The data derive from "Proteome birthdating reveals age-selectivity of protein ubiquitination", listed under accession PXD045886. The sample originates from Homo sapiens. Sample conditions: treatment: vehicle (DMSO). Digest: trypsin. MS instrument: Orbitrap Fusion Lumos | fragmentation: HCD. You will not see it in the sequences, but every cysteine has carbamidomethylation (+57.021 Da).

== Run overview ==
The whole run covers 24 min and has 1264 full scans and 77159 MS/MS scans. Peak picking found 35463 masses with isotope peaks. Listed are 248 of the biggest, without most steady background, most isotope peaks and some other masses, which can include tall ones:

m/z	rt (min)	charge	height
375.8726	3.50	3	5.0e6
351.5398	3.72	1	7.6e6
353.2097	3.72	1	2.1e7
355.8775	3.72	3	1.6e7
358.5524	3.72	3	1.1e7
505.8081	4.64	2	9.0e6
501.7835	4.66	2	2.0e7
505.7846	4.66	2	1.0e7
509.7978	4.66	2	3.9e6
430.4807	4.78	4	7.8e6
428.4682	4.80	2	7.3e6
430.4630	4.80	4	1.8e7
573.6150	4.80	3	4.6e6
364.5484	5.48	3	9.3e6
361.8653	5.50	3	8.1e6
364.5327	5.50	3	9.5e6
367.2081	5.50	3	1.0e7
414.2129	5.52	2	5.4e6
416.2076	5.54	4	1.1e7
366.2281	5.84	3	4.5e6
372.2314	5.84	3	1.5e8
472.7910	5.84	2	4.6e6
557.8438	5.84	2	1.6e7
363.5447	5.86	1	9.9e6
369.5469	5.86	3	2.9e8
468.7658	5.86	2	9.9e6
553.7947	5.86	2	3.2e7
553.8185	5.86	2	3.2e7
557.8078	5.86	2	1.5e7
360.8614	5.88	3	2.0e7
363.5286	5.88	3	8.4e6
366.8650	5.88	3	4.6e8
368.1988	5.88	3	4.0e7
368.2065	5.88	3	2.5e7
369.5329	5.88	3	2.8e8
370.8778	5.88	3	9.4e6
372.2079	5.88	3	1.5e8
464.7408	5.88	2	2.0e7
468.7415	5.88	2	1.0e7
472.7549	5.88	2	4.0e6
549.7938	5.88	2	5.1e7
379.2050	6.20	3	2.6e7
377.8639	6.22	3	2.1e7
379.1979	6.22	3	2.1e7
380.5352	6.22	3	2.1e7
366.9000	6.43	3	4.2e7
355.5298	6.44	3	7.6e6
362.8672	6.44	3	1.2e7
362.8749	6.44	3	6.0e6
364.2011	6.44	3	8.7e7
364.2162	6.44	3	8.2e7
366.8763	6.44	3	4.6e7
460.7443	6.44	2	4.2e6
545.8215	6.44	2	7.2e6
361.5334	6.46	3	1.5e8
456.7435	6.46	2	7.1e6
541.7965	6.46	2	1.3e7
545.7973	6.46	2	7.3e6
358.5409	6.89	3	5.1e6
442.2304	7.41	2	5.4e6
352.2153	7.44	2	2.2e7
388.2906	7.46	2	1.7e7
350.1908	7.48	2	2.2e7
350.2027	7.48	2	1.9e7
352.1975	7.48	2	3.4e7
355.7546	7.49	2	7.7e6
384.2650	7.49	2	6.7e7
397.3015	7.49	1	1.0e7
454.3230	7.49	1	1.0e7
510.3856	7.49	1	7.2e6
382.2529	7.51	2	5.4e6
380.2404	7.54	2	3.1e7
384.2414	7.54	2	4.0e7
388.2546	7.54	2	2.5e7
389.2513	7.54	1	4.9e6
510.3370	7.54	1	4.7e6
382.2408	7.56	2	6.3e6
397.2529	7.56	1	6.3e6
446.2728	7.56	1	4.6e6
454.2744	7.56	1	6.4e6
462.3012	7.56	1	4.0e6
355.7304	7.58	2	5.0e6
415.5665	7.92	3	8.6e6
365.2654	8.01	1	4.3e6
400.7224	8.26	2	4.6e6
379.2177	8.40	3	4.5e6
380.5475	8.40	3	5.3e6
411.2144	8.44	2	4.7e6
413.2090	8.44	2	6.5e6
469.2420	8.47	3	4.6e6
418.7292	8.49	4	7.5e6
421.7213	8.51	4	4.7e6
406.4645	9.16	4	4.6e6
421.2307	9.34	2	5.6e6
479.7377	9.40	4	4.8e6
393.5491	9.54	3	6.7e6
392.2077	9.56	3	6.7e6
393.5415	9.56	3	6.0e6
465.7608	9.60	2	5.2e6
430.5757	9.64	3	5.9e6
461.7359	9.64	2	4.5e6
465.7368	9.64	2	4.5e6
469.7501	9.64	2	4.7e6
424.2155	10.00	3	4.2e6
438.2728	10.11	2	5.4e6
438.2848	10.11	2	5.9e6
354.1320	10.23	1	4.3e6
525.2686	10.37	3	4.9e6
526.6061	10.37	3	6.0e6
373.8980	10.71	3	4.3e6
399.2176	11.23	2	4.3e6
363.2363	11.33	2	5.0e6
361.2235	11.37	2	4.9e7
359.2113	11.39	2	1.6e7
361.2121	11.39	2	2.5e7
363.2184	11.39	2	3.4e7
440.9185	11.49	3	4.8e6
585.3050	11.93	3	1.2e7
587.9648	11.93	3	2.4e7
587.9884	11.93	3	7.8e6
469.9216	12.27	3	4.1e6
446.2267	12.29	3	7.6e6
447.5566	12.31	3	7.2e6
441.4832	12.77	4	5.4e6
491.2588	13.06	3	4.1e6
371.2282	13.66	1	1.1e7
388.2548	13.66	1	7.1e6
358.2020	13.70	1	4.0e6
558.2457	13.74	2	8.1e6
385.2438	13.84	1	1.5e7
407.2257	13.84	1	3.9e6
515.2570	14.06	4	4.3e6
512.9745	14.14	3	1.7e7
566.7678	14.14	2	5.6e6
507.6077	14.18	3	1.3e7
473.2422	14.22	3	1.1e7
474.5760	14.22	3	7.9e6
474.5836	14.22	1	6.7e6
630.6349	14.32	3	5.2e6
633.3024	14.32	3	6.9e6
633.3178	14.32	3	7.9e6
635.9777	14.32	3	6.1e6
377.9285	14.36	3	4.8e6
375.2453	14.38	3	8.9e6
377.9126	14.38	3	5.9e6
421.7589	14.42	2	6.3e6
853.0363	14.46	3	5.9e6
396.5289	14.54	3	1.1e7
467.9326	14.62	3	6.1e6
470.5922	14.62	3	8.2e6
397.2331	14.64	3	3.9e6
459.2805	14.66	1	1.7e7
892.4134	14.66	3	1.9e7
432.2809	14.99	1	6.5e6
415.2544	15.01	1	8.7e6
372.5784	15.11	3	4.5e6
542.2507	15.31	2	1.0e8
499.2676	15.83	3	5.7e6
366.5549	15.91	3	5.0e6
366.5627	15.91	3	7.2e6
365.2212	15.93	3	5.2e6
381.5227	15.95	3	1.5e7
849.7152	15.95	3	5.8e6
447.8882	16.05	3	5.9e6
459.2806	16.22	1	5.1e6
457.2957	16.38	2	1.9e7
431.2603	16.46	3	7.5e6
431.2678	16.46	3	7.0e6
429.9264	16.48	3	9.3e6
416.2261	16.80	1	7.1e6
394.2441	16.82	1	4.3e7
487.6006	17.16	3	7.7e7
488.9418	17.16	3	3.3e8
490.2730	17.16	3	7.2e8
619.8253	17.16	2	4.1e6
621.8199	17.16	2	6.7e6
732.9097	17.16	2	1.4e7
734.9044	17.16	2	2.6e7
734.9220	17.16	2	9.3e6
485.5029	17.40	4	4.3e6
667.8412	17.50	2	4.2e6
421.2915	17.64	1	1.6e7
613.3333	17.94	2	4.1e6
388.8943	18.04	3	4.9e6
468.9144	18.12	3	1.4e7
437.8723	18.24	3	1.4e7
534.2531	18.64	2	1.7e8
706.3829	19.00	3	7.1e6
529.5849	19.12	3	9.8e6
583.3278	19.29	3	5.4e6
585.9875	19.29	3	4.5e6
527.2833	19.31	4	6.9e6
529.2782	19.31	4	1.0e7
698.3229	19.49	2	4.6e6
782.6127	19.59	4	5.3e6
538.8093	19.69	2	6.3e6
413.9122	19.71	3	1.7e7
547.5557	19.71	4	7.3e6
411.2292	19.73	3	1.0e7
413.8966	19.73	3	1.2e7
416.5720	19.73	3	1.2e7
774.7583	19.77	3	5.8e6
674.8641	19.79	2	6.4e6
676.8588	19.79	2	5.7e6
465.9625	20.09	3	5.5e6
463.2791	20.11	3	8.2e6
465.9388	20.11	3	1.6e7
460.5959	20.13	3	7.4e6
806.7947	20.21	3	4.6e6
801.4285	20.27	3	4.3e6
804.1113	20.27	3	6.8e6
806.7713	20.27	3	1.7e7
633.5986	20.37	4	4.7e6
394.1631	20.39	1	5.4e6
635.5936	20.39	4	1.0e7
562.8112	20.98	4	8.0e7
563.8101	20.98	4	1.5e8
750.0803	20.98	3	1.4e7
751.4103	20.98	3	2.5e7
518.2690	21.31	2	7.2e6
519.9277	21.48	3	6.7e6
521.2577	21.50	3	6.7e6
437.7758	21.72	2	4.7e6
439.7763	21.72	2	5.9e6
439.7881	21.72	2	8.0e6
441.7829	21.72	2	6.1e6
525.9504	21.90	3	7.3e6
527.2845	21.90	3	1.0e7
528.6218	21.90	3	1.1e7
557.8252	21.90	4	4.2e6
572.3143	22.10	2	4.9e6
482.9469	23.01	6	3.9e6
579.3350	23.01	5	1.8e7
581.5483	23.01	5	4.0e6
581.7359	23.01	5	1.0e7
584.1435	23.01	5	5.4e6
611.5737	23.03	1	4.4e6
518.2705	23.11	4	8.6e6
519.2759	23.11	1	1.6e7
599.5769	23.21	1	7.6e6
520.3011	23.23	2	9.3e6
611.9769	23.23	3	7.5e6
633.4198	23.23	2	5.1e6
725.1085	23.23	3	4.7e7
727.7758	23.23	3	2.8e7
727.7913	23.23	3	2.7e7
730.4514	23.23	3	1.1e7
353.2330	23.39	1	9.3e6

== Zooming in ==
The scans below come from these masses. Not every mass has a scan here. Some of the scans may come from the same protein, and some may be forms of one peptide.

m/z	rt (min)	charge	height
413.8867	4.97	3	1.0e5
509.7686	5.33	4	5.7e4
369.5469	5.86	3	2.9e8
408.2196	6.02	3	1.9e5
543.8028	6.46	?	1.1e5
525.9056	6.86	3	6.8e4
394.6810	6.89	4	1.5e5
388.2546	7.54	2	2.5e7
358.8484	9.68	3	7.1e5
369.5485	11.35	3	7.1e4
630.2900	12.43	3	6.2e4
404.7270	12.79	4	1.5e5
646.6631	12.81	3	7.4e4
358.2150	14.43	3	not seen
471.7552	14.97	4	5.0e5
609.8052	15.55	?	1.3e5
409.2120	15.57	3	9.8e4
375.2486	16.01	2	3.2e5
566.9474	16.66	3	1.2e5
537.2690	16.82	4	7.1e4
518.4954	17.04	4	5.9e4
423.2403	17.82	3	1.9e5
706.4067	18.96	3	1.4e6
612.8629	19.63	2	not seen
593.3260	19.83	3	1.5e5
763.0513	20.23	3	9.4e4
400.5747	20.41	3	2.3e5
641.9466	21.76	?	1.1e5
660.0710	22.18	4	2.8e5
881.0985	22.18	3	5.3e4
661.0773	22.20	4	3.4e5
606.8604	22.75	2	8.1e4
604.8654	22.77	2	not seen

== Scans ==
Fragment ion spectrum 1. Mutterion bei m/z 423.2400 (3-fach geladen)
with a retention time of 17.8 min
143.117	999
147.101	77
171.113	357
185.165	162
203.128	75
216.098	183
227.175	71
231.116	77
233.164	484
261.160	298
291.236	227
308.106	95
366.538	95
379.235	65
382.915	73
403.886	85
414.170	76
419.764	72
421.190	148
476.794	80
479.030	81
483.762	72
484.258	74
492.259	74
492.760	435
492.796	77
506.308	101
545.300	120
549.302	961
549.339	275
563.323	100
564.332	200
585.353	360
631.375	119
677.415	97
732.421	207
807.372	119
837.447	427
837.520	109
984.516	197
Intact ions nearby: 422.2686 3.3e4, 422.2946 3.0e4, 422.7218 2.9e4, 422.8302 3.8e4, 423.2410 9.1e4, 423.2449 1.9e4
Possible identities:
#1 AVIFCLSADK(+8)K(+8), near certain, 99%
Identified fragments:
143.12,a2
171.11,b2
233.16,internal-IF-CO
261.16,internal-IF
291.24,y2
308.11,internal-FC
366.54,y9+++
421.19,internal-IFC
492.76,y8++
549.30,y9++
564.33,y5
677.42,y6
837.45,y7
984.52,y8

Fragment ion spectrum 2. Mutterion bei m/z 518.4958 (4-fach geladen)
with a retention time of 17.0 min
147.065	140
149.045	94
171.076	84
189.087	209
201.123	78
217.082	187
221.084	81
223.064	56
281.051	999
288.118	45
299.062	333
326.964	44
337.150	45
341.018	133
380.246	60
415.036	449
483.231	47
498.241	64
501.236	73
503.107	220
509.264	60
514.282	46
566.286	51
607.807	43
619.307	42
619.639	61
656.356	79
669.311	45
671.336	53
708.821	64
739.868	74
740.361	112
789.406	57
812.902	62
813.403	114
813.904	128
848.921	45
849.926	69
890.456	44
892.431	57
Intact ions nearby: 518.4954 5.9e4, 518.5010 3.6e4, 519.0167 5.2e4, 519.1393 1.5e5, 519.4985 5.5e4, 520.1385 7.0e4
Possible identities:
#1 SEASAFGASHHVAYFEASAK(+4), very likely, 85%
Identified fragments:
189.09,a2
217.08,b2
288.12,b3
380.25,y4
566.29,y16+++
656.36,y6
739.87,y14++
813.40,y15++
813.90,y15++ M+1
848.92,y16++
890.46,y8
892.43,y17++

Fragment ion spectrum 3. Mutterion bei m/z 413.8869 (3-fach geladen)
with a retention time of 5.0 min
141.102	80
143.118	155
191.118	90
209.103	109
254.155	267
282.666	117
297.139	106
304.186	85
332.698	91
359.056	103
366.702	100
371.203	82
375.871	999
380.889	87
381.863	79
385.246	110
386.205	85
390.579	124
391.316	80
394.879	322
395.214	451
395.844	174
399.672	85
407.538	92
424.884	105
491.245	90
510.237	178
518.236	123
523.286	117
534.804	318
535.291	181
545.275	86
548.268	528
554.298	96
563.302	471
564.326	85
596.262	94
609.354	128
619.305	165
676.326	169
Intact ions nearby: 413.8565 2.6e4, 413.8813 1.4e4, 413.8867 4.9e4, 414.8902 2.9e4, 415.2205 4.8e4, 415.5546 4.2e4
Possible identities:
#1 HALK(gg)GAGTNEK, near certain, 99%
Identified fragments:
209.10,b2
282.67,b4++
491.25,y4
548.27,y5
564.33,b4
619.31,y6
676.33,y7

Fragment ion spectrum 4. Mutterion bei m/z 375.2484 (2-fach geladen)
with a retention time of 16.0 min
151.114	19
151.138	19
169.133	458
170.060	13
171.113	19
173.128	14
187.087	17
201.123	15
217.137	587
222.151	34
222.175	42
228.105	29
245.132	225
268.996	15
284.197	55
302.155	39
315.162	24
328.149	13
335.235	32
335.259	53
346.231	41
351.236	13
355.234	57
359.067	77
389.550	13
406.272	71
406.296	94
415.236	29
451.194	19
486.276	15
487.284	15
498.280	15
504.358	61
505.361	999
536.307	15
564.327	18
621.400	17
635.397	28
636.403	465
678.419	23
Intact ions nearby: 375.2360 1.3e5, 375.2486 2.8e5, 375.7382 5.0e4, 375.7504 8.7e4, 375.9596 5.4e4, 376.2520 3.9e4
Possible identities:
#1 LMVALAK(+4), near certain, 99%
Identified fragments:
151.14,y1
171.11,internal-VA
217.14,a2
222.18,y2
245.13,b2
284.20,internal-VAL
302.16,internal-MVA
335.26,y3
355.23,internal-VALA
406.30,y4
415.24,b4
505.36,y5
636.40,y6

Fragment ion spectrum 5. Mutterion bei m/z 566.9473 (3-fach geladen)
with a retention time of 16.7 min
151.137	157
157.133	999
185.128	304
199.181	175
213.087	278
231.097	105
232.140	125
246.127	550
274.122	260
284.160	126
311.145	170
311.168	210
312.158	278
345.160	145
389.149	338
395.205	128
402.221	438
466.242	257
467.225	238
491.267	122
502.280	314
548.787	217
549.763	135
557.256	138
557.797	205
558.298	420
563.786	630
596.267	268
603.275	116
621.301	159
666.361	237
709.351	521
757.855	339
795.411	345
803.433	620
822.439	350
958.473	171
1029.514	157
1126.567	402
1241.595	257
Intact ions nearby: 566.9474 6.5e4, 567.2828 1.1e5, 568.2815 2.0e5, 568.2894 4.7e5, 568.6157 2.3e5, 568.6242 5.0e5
Possible identities:
#1 AICIDPAYSK(gg)AYGR, near certain, 99%
Identified fragments:
157.13,a2
185.13,b2
232.14,y2
345.16,b3
389.15,internal-CID
395.21,y3
466.24,y4
563.79,y9++
621.30,y10++
757.86,y12++
795.41,y6
958.47,y7
1029.51,y8
1126.57,y9
1241.60,y10

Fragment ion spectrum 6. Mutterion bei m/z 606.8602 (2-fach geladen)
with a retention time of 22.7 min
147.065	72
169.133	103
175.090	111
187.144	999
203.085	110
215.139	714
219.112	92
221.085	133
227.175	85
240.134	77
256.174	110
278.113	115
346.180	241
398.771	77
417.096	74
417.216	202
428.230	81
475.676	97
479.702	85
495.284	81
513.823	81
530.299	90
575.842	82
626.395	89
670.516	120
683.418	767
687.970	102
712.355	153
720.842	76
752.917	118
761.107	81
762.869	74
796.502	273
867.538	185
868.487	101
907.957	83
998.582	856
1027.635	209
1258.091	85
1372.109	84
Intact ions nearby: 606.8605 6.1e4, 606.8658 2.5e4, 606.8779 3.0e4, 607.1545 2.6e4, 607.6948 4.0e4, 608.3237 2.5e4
Possible identities:
#1 TLMALGSLAVTK(+8), near certain, 99%
Identified fragments:
175.09,internal-MA-CO
187.14,a2
203.09,internal-MA
215.14,b2
256.17,y2
346.18,b3
417.22,b4
530.30,b5
626.40,y6
683.42,y7
796.50,y8
867.54,y9
998.58,y10

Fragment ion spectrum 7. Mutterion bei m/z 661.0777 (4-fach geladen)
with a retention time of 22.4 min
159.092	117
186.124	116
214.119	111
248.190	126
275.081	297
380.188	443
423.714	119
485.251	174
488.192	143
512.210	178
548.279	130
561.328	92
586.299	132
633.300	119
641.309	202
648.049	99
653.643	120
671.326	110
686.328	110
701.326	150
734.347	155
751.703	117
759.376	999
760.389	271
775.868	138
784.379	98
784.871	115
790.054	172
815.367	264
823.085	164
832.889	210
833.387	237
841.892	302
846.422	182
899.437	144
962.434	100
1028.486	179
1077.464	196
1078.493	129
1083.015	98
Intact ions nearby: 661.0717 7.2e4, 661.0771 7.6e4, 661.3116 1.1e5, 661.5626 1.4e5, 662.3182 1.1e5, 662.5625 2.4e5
Possible identities:
#1 FNGGGHINHSIFWTNLSPNGGGEPK(+4), very likely, 90%
Identified fragments:
159.09,immonium W
248.19,y2
423.71,y9++
485.25,internal-HSIF
512.21,internal-PNGGGE
641.31,b12++
734.35,b13++
775.87,b14-H2O++
784.87,b14++
832.89,b15-H2O++
833.39,b15-NH3++
841.89,b15++
846.42,y9

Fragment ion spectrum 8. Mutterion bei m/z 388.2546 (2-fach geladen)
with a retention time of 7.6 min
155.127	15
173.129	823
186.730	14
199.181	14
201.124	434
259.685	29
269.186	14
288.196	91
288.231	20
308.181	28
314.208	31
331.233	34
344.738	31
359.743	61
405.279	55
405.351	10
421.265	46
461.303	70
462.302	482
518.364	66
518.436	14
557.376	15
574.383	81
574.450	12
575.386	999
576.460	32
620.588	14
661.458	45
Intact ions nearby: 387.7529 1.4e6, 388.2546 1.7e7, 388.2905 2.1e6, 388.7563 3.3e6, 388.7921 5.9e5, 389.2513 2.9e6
Possible identities:
#1 SILGNK(+8)K(+8), near certain, 99%
Identified fragments:
155.13,y1
173.13,a2
201.12,b2
288.20,y5++
308.18,internal-GNK(+8)
314.21,b3
344.74,y6++
405.28,y3
421.27,internal-LGNK(+8)
462.30,y4
575.39,y5

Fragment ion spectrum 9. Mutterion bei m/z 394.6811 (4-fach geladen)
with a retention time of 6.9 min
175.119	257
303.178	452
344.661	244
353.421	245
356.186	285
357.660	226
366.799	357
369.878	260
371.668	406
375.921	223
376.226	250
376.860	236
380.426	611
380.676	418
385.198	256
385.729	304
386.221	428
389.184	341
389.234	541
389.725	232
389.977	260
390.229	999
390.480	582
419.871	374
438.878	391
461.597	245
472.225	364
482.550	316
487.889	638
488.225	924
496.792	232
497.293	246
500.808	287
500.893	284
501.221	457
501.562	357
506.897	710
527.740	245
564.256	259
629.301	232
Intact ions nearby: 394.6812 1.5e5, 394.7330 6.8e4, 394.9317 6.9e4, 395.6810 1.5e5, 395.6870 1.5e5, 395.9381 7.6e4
Possible identities:
#1 CTK(gg)EEHLCTQR, near certain, 99%
Identified fragments:
175.12,y1
303.18,y2
438.88,y9+++
472.23,y7++
527.74,y8-H2O++
564.26,y4

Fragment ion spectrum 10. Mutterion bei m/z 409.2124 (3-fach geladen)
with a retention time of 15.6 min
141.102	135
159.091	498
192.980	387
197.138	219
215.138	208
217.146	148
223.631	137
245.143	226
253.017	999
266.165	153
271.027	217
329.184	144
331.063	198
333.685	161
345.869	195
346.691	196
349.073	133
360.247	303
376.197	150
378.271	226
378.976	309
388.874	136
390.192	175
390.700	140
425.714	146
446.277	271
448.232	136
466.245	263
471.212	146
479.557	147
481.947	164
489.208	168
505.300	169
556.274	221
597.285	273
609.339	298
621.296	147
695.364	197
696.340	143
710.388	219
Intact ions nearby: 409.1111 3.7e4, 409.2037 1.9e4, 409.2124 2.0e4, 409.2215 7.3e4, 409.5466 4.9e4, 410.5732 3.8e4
Possible identities:
#1 DK(gg)SATYIWK, very likely, 90%
Identified fragments:
159.09,immonium W
346.69,y5-H2O++
446.28,y3
609.34,y4
710.39,y5

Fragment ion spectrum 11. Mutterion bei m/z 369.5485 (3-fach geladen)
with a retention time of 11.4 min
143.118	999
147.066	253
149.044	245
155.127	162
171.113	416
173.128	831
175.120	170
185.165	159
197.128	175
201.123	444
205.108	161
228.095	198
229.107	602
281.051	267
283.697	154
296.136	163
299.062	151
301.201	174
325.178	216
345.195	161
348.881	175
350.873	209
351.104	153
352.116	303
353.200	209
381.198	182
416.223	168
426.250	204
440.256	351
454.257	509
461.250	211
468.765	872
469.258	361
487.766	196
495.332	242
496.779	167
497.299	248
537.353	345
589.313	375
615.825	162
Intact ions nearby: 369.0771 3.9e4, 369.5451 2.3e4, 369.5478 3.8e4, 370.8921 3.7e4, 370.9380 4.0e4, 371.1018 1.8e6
Possible identities: unidentified

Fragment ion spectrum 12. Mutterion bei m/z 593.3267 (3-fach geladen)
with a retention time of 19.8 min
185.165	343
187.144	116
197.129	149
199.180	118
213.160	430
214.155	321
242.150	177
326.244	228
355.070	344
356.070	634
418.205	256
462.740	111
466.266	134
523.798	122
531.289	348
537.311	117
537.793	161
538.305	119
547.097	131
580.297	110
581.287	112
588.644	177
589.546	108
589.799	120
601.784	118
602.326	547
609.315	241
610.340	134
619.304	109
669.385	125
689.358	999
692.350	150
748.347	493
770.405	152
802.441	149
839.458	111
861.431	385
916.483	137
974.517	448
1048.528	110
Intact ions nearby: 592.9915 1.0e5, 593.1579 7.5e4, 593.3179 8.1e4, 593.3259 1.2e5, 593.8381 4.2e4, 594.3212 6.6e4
Possible identities: no peptide assigned

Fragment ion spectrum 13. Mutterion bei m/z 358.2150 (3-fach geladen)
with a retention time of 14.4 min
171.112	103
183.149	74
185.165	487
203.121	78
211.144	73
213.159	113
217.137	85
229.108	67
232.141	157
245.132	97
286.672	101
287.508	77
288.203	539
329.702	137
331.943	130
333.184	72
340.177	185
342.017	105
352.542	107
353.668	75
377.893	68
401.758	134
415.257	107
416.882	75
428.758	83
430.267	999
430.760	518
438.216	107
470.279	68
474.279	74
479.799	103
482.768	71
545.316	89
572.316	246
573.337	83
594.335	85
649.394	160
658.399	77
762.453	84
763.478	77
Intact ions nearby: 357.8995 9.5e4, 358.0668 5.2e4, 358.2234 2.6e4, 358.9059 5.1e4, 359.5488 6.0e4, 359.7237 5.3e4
Compared with scan 4, this peptide measures about 323.14 Da heavier. The peaks in common include scan 4's b2. Shifted by that mass: that scan's y1 to 474.28 (y3 here), y2 to 545.32 (y4 here), y3 to 658.40 (y5 here).
Possible identities:
#1 LMVALAK(gg)GR, very likely, 90%
Identified fragments:
217.14,a2
232.14,y2
245.13,b2
329.70,y5++
352.54,p-NH3+++
474.28,y3
545.32,y4
658.40,y5

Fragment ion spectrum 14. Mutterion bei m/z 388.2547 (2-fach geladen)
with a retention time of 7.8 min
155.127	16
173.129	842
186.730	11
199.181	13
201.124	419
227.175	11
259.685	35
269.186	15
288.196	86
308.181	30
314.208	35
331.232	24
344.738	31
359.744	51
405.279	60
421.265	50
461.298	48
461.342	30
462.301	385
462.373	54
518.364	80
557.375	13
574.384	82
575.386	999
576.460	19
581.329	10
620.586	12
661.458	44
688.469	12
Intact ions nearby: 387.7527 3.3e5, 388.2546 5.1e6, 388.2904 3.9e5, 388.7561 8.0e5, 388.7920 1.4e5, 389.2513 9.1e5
The same precursor as scan 8 and at about the same time. The peaks in common include that scan's b2, b3, y1, y3, y4, y5, y5++ and y6++.
Possible identities:
#1 SILGNK(+8)K(+8), near certain, 99%
Identified fragments:
155.13,y1
173.13,a2
199.18,internal-IL-CO
201.12,b2
227.18,internal-IL
288.20,y5++
308.18,internal-GNK(+8)
314.21,b3
344.74,y6++
405.28,y3
421.27,internal-LGNK(+8)
462.30,y4
575.39,y5
688.47,y6

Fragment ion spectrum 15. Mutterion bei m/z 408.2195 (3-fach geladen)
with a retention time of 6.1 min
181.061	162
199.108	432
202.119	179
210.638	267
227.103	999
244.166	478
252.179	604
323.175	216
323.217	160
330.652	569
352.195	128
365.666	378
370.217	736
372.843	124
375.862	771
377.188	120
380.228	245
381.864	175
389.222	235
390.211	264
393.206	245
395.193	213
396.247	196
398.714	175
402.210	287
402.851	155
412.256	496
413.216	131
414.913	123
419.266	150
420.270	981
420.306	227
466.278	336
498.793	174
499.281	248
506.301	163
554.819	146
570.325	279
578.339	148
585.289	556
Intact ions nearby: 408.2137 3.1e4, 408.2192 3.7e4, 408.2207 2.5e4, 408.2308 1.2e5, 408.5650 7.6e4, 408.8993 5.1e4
Possible identities:
#1 PEPSK(gg)SAPAPK, very likely, 90%
Identified fragments:
199.11,a2
227.10,b2
244.17,y2
402.21,p-H2O+++
412.26,y4
570.33,y6

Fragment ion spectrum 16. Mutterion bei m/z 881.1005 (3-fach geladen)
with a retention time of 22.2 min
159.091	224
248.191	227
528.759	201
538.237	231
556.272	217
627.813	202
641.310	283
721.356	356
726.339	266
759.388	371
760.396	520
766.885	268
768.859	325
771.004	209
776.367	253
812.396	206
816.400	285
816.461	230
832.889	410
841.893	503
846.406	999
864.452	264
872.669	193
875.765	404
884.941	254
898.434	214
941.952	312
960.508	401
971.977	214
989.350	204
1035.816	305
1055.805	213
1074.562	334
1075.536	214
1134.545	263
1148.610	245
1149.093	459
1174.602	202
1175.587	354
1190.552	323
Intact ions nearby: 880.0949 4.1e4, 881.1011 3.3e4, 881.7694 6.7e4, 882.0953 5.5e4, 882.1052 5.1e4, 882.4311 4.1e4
The same neutral mass as scan 7, at another charge and at about the same time. Shared peaks include that scan's b12++, b15++ and y2.
Possible identities:
#1 FNGGGHINHSIFWTNLSPNGGGEPK(+4), very likely, 90%
Identified fragments:
159.09,immonium W
248.19,y2
641.31,b12++
759.39,y8
776.37,b14-NH3++
832.89,b15-H2O++
841.89,b15++
898.43,b16++
941.95,b17++
1134.55,b11
1174.60,y12

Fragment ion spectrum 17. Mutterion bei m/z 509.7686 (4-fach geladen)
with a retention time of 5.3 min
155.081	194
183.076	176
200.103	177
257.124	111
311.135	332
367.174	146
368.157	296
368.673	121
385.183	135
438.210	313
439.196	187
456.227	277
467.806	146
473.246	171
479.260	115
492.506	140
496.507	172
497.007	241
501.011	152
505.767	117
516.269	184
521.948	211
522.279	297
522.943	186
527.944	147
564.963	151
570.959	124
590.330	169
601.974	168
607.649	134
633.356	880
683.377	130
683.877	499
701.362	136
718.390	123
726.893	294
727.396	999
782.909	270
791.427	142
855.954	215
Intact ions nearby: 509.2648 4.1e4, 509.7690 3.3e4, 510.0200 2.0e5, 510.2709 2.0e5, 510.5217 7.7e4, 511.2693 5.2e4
Possible identities: not identified

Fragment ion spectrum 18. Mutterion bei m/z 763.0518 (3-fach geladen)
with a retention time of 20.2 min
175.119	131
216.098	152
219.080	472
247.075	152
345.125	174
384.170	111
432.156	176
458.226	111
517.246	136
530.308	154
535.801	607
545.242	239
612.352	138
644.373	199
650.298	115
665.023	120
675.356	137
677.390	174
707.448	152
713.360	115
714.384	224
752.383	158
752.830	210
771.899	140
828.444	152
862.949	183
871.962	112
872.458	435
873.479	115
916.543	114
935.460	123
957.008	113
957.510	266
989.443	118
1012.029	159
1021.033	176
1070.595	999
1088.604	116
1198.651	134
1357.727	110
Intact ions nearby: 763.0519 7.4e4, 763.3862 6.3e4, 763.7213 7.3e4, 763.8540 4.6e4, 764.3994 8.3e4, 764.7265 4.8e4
Possible identities:
#1 DMQGLSLDAASQPSK(gg)GGLLER, near certain, 99%
Identified fragments:
175.12,y1
216.10,internal-SQ
219.08,a2
247.08,b2
432.16,b4
517.25,a5
535.80,y9++
545.24,b5
644.37,y6
714.38,y13++
771.90,y14++
828.44,y15++
862.95,y16-H2O++
871.96,y16++
957.01,y18++
1012.03,y19-H2O++
1021.03,y19++
1070.60,y9
1198.65,y10

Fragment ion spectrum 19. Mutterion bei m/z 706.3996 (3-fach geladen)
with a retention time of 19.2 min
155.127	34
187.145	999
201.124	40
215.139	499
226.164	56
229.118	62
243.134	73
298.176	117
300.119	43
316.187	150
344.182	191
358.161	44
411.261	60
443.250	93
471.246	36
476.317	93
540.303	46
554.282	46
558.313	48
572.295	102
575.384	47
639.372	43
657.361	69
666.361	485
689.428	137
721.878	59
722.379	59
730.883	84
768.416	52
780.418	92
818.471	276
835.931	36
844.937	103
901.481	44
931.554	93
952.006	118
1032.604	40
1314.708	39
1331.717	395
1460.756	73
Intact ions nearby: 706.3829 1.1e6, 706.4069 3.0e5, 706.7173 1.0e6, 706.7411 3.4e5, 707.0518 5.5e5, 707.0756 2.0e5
Possible identities: no reliable match

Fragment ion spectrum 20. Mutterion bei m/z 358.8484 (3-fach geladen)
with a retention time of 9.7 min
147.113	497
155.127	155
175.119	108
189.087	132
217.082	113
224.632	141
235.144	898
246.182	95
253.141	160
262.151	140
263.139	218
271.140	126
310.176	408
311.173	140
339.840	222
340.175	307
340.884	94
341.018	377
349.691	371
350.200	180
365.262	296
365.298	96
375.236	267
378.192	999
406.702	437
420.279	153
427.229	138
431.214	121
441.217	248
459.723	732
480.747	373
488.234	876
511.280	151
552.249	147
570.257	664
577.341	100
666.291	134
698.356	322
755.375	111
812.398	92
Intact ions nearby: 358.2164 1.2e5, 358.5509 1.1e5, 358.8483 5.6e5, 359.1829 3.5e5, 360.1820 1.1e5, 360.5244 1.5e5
Possible identities:
#1 VYK(gg)EMYK, near certain, 99%
Identified fragments:
147.11,y1
235.14,a2
253.14,b3++
263.14,b2
310.18,y2
406.70,y5++
441.22,y3
488.23,y6++
552.25,y4-H2O
570.26,y4
666.29,internal-YK(gg)EM
812.40,y5

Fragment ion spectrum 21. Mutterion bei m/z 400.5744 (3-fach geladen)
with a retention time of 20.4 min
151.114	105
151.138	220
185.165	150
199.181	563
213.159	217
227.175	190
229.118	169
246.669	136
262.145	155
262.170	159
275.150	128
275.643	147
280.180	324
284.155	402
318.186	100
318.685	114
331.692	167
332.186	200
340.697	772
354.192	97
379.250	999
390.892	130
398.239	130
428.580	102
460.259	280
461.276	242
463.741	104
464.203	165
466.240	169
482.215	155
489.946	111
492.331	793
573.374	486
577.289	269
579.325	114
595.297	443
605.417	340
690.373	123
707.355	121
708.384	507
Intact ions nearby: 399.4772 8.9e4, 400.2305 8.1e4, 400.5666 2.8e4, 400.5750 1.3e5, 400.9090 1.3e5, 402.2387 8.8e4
Possible identities:
#1 GWHTILIVEK(+4), near certain, 99%
Identified fragments:
151.14,y1
185.17,internal-IV-CO
199.18,internal-IL-CO
213.16,internal-IV
227.18,internal-IL
229.12,internal-VE
246.67,y4++
262.17,y2-H2O
280.18,y2
379.25,y3
464.20,b4-H2O
482.22,b4
492.33,y4
577.29,b5-H2O
595.30,b5
605.42,y5
690.37,b6-H2O
708.38,b6

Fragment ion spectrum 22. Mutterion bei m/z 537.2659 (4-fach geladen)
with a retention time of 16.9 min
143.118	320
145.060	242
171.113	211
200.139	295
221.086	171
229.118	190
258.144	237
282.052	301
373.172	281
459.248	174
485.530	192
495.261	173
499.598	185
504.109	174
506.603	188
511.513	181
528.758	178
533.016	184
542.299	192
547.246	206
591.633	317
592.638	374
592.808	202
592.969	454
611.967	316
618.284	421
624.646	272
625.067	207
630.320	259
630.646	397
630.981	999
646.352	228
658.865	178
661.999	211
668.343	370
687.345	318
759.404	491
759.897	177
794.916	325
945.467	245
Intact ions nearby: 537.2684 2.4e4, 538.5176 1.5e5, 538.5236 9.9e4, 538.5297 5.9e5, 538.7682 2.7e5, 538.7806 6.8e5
Possible identities: no reliable match

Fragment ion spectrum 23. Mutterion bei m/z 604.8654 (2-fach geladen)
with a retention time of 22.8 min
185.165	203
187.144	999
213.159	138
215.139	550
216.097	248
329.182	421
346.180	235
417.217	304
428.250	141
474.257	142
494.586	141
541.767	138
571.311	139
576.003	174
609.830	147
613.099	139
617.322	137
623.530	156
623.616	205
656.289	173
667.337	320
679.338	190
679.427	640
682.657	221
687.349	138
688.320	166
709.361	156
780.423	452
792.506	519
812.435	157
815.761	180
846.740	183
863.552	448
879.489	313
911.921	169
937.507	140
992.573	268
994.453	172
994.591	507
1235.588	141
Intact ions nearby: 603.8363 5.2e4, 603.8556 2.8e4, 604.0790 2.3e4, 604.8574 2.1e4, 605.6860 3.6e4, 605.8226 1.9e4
Compared with scan 6, this peptide measures about 3.99 Da lighter. The peaks in common include that scan's b2, b3 and b4. Shifted by that mass: that scan's y7 to 679.43, y8 to 792.51, y9 to 863.55, y10 to 994.59.
Possible identities:
#1 TLMALGSLAVTK(+4), very likely, 85%
Identified fragments:
187.14,a2
215.14,b2
329.18,internal-ALGS
346.18,b3
417.22,b4
679.43,y7
792.51,y8
863.55,y9
994.59,y10

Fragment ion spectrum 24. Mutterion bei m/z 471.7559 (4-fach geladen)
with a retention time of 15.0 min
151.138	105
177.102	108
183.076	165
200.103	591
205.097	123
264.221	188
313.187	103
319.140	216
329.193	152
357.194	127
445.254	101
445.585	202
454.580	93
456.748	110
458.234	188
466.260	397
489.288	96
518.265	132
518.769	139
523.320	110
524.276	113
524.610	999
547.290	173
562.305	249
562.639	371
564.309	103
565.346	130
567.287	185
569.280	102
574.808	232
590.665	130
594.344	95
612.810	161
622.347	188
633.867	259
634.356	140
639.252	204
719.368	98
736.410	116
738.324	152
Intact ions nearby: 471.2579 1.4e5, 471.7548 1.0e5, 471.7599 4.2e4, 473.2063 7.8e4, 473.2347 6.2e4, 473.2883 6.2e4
Possible identities: unassigned

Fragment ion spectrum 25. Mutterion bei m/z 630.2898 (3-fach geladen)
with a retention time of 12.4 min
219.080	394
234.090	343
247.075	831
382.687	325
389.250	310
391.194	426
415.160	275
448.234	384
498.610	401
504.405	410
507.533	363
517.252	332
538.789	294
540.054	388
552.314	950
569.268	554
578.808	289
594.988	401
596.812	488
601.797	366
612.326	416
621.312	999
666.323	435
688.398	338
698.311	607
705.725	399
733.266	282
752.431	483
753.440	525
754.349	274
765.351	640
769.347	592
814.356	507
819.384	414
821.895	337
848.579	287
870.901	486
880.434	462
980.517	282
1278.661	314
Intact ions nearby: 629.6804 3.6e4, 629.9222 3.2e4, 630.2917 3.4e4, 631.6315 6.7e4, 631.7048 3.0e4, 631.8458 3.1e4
Possible identities:
#1 MDTCSSNLNNSIYK(gg)K, likely, 80%
#2 MDTCSSNLNNSIYKK(gg), long shot, 10%
Positional isomers that this scan does not fully resolve.
Identified fragments, assuming the first:
219.08,a2
247.08,b2
389.25,y2
538.79,y8-NH3++
552.31,y3
752.43,y5
821.90,y13++
870.90,y14-NH3++
980.52,y7

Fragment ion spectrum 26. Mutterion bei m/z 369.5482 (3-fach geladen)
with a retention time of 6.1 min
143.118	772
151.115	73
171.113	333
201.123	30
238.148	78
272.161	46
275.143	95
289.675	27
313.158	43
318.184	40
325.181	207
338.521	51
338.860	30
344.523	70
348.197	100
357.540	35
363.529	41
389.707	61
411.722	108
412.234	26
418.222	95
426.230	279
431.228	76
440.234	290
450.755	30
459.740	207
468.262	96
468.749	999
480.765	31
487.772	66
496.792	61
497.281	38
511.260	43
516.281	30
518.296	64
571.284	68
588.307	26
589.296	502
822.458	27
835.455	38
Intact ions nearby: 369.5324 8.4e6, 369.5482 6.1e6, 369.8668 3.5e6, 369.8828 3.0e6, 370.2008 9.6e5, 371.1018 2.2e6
Possible identities: unassigned

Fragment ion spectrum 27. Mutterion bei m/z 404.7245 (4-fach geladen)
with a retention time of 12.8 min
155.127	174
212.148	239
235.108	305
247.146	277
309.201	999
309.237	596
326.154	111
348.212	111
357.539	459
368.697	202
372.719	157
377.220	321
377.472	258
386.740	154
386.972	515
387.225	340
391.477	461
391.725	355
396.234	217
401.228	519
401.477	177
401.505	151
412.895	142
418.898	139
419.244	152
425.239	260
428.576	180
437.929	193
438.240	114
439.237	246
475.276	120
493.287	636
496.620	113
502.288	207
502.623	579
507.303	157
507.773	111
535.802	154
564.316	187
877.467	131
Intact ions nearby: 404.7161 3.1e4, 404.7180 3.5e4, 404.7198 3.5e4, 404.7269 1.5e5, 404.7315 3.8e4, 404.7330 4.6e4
Possible identities: no peptide assigned

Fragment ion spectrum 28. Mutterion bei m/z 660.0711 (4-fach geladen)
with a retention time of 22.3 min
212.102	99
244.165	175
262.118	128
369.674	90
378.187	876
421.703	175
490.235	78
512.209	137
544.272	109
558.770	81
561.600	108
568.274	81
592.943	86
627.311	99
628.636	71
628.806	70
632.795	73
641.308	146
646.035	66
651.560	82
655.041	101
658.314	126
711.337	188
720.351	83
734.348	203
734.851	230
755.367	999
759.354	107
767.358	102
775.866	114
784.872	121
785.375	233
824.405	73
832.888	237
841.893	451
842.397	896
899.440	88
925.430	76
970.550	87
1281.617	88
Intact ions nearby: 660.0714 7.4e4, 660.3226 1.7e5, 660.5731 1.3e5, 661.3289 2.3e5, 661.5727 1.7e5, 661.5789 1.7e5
Against scan 16, the neutral mass is about 4.02 Da lighter. Recurring here: scan 16's b12++ and b15++. Moved by the same mass: scan 16's y2 to 244.17, y8 to 755.37.
Possible identities:
#1 FNGGGHINHSIFWTNLSPNGGGEPK, very likely, 90%
Identified fragments:
212.10,internal-PN
244.17,y2
262.12,b2
369.67,y8-NH3++
378.19,y8++
421.70,y9++
512.21,internal-PNGGGE
544.27,y6
558.77,b11-H2O++
561.60,b15+++
632.80,b12-NH3++
641.31,b12++
658.31,y7
734.35,b13++
734.85,b13++ M+1
755.37,y8
775.87,b14-H2O++
784.87,b14++
832.89,b15-H2O++
841.89,b15++
842.40,y9
1281.62,b12

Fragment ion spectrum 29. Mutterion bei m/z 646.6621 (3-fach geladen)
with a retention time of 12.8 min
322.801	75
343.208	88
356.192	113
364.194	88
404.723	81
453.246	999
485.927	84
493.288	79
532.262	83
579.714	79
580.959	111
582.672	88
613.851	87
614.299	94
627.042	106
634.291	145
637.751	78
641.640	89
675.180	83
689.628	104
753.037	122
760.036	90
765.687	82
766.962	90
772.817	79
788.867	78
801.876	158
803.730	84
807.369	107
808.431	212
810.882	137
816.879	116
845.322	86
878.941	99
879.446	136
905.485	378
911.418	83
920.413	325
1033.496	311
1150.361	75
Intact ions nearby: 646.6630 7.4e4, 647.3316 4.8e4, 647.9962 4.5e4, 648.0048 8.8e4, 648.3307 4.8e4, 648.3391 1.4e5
Possible identities:
#1 K(gg)YQEQELPPSPPSAPR, very likely, 90%
Identified fragments:
343.21,y3
356.19,y7++
404.72,y8++
453.25,y9++
614.30,b9++
808.43,y8
905.49,y9
920.41,b6
1033.50,b7

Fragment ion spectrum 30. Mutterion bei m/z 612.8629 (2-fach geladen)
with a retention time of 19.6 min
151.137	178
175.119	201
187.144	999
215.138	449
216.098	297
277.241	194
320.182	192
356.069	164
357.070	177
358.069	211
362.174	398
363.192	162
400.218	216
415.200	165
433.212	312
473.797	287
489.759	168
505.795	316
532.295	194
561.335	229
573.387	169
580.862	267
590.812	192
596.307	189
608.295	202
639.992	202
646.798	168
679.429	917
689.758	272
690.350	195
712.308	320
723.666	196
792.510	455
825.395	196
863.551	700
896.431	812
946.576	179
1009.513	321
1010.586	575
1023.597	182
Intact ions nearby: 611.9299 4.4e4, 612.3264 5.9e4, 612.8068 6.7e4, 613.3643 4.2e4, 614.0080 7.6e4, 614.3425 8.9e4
Relative to scan 23, the neutral mass is about 15.99 Da heavier. Recurring here: that scan's b2, y7, y8 and y9. Moved by the same mass: that scan's b3 to 362.17, b4 to 433.21, y10 to 1010.59.
Possible identities:
#1 TLM(ox)ALGSLAVTK(+4), near certain, 99%
Identified fragments:
151.14,y1
187.14,a2
215.14,b2
362.17,b3
415.20,b4-H2O
433.21,b4
473.80,y10-CH4SO++
505.80,y10++
580.86,p-CH4SO++
679.43,y7
690.35,b7
792.51,y8
863.55,y9
1010.59,y10

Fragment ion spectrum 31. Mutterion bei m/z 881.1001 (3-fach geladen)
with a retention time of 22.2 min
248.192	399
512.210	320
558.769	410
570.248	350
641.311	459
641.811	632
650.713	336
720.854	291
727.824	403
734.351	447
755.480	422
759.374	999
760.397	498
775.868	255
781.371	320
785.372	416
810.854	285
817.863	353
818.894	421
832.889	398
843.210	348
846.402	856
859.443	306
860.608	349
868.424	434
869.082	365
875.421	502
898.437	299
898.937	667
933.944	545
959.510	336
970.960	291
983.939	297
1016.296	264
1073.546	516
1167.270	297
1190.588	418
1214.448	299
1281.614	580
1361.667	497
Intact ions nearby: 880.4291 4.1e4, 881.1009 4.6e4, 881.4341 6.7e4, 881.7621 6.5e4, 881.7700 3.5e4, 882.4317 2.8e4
The same precursor as scan 16 and at about the same time. Recurring here: scan 16's b12++, b16++ and y2.
Possible identities:
#1 FNGGGHINHSIFWTNLSPNGGGEPK(+4), very likely, 90%
Identified fragments:
248.19,y2
512.21,internal-PNGGGE
558.77,b11-H2O++
570.25,b6
641.31,b12++
641.81,b12++ M+1
734.35,b13++
775.87,b14-H2O++
832.89,b15-H2O++
875.42,p-NH3+++
898.44,b16++
959.51,y10
1073.55,y11
1190.59,y23++
1281.61,b12

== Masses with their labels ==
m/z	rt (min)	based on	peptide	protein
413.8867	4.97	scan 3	HALK(gg)GAGTNEK	ANXA5
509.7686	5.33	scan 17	unknown	-
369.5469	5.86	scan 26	unknown	-
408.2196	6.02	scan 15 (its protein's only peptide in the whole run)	PEPSK(gg)SAPAPK	H2BC15 (or a close relative) (rests on one peptide)
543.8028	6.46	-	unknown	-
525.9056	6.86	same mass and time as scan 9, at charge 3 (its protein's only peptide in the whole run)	CTK(gg)EEHLCTQR	TPM3 (rests on one peptide)
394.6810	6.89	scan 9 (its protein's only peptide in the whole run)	CTK(gg)EEHLCTQR	TPM3 (rests on one peptide)
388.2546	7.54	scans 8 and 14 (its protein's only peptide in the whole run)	SILGNK(+8)K(+8)	ZNF132 (rests on one peptide)
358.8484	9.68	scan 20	VYK(gg)EMYK	ANXA2 (or a close relative)
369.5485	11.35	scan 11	unknown	-
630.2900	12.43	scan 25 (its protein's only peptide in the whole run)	MDTCSSNLNNSIYK(gg)K (site uncertain)	F2R (rests on one peptide)
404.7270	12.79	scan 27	unknown	-
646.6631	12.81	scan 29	K(gg)YQEQELPPSPPSAPR	RRAS
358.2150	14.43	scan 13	LMVALAK(gg)GR	ANXA2 (or a close relative)
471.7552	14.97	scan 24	unknown	-
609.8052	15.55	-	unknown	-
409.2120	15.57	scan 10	DK(gg)SATYIWK	HAS2
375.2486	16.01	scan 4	LMVALAK(+4)	ANXA2 (or a close relative)
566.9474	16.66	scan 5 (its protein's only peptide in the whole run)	AICIDPAYSK(gg)AYGR	SGTA (rests on one peptide)
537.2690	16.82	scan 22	unknown	-
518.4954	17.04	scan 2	SEASAFGASHHVAYFEASAK(+4)	RRAS
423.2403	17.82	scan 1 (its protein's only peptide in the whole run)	AVIFCLSADK(+8)K(+8)	DSTN (rests on one peptide)
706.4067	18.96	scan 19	unknown	-
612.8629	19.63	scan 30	TLM(ox)ALGSLAVTK(+4)	TAGLN
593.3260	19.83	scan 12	unknown	-
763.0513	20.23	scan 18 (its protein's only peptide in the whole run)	DMQGLSLDAASQPSK(gg)GGLLER	MVB12A (rests on one peptide)
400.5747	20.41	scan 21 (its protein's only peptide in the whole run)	GWHTILIVEK(+4)	NEK9 (rests on one peptide)
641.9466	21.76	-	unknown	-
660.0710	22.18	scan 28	FNGGGHINHSIFWTNLSPNGGGEPK	SOD2
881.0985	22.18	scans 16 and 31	FNGGGHINHSIFWTNLSPNGGGEPK(+4)	SOD2
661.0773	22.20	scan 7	FNGGGHINHSIFWTNLSPNGGGEPK(+4)	SOD2
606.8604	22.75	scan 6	TLMALGSLAVTK(+8)	TAGLN
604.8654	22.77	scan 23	TLMALGSLAVTK(+4)	TAGLN

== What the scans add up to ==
- Scans 2 and 29: 2 peptides of Ras-related protein R-Ras (RRAS, P10301). These scans cover residues 155-174 and 192-207 of its 218 residues.
- Scans 4, 13 and 20: 3 peptides of Annexin A2 (ANXA2, P07355). These scans cover residues 146-152 and 170-178 of its 339 residues. Each could also come from a close relative.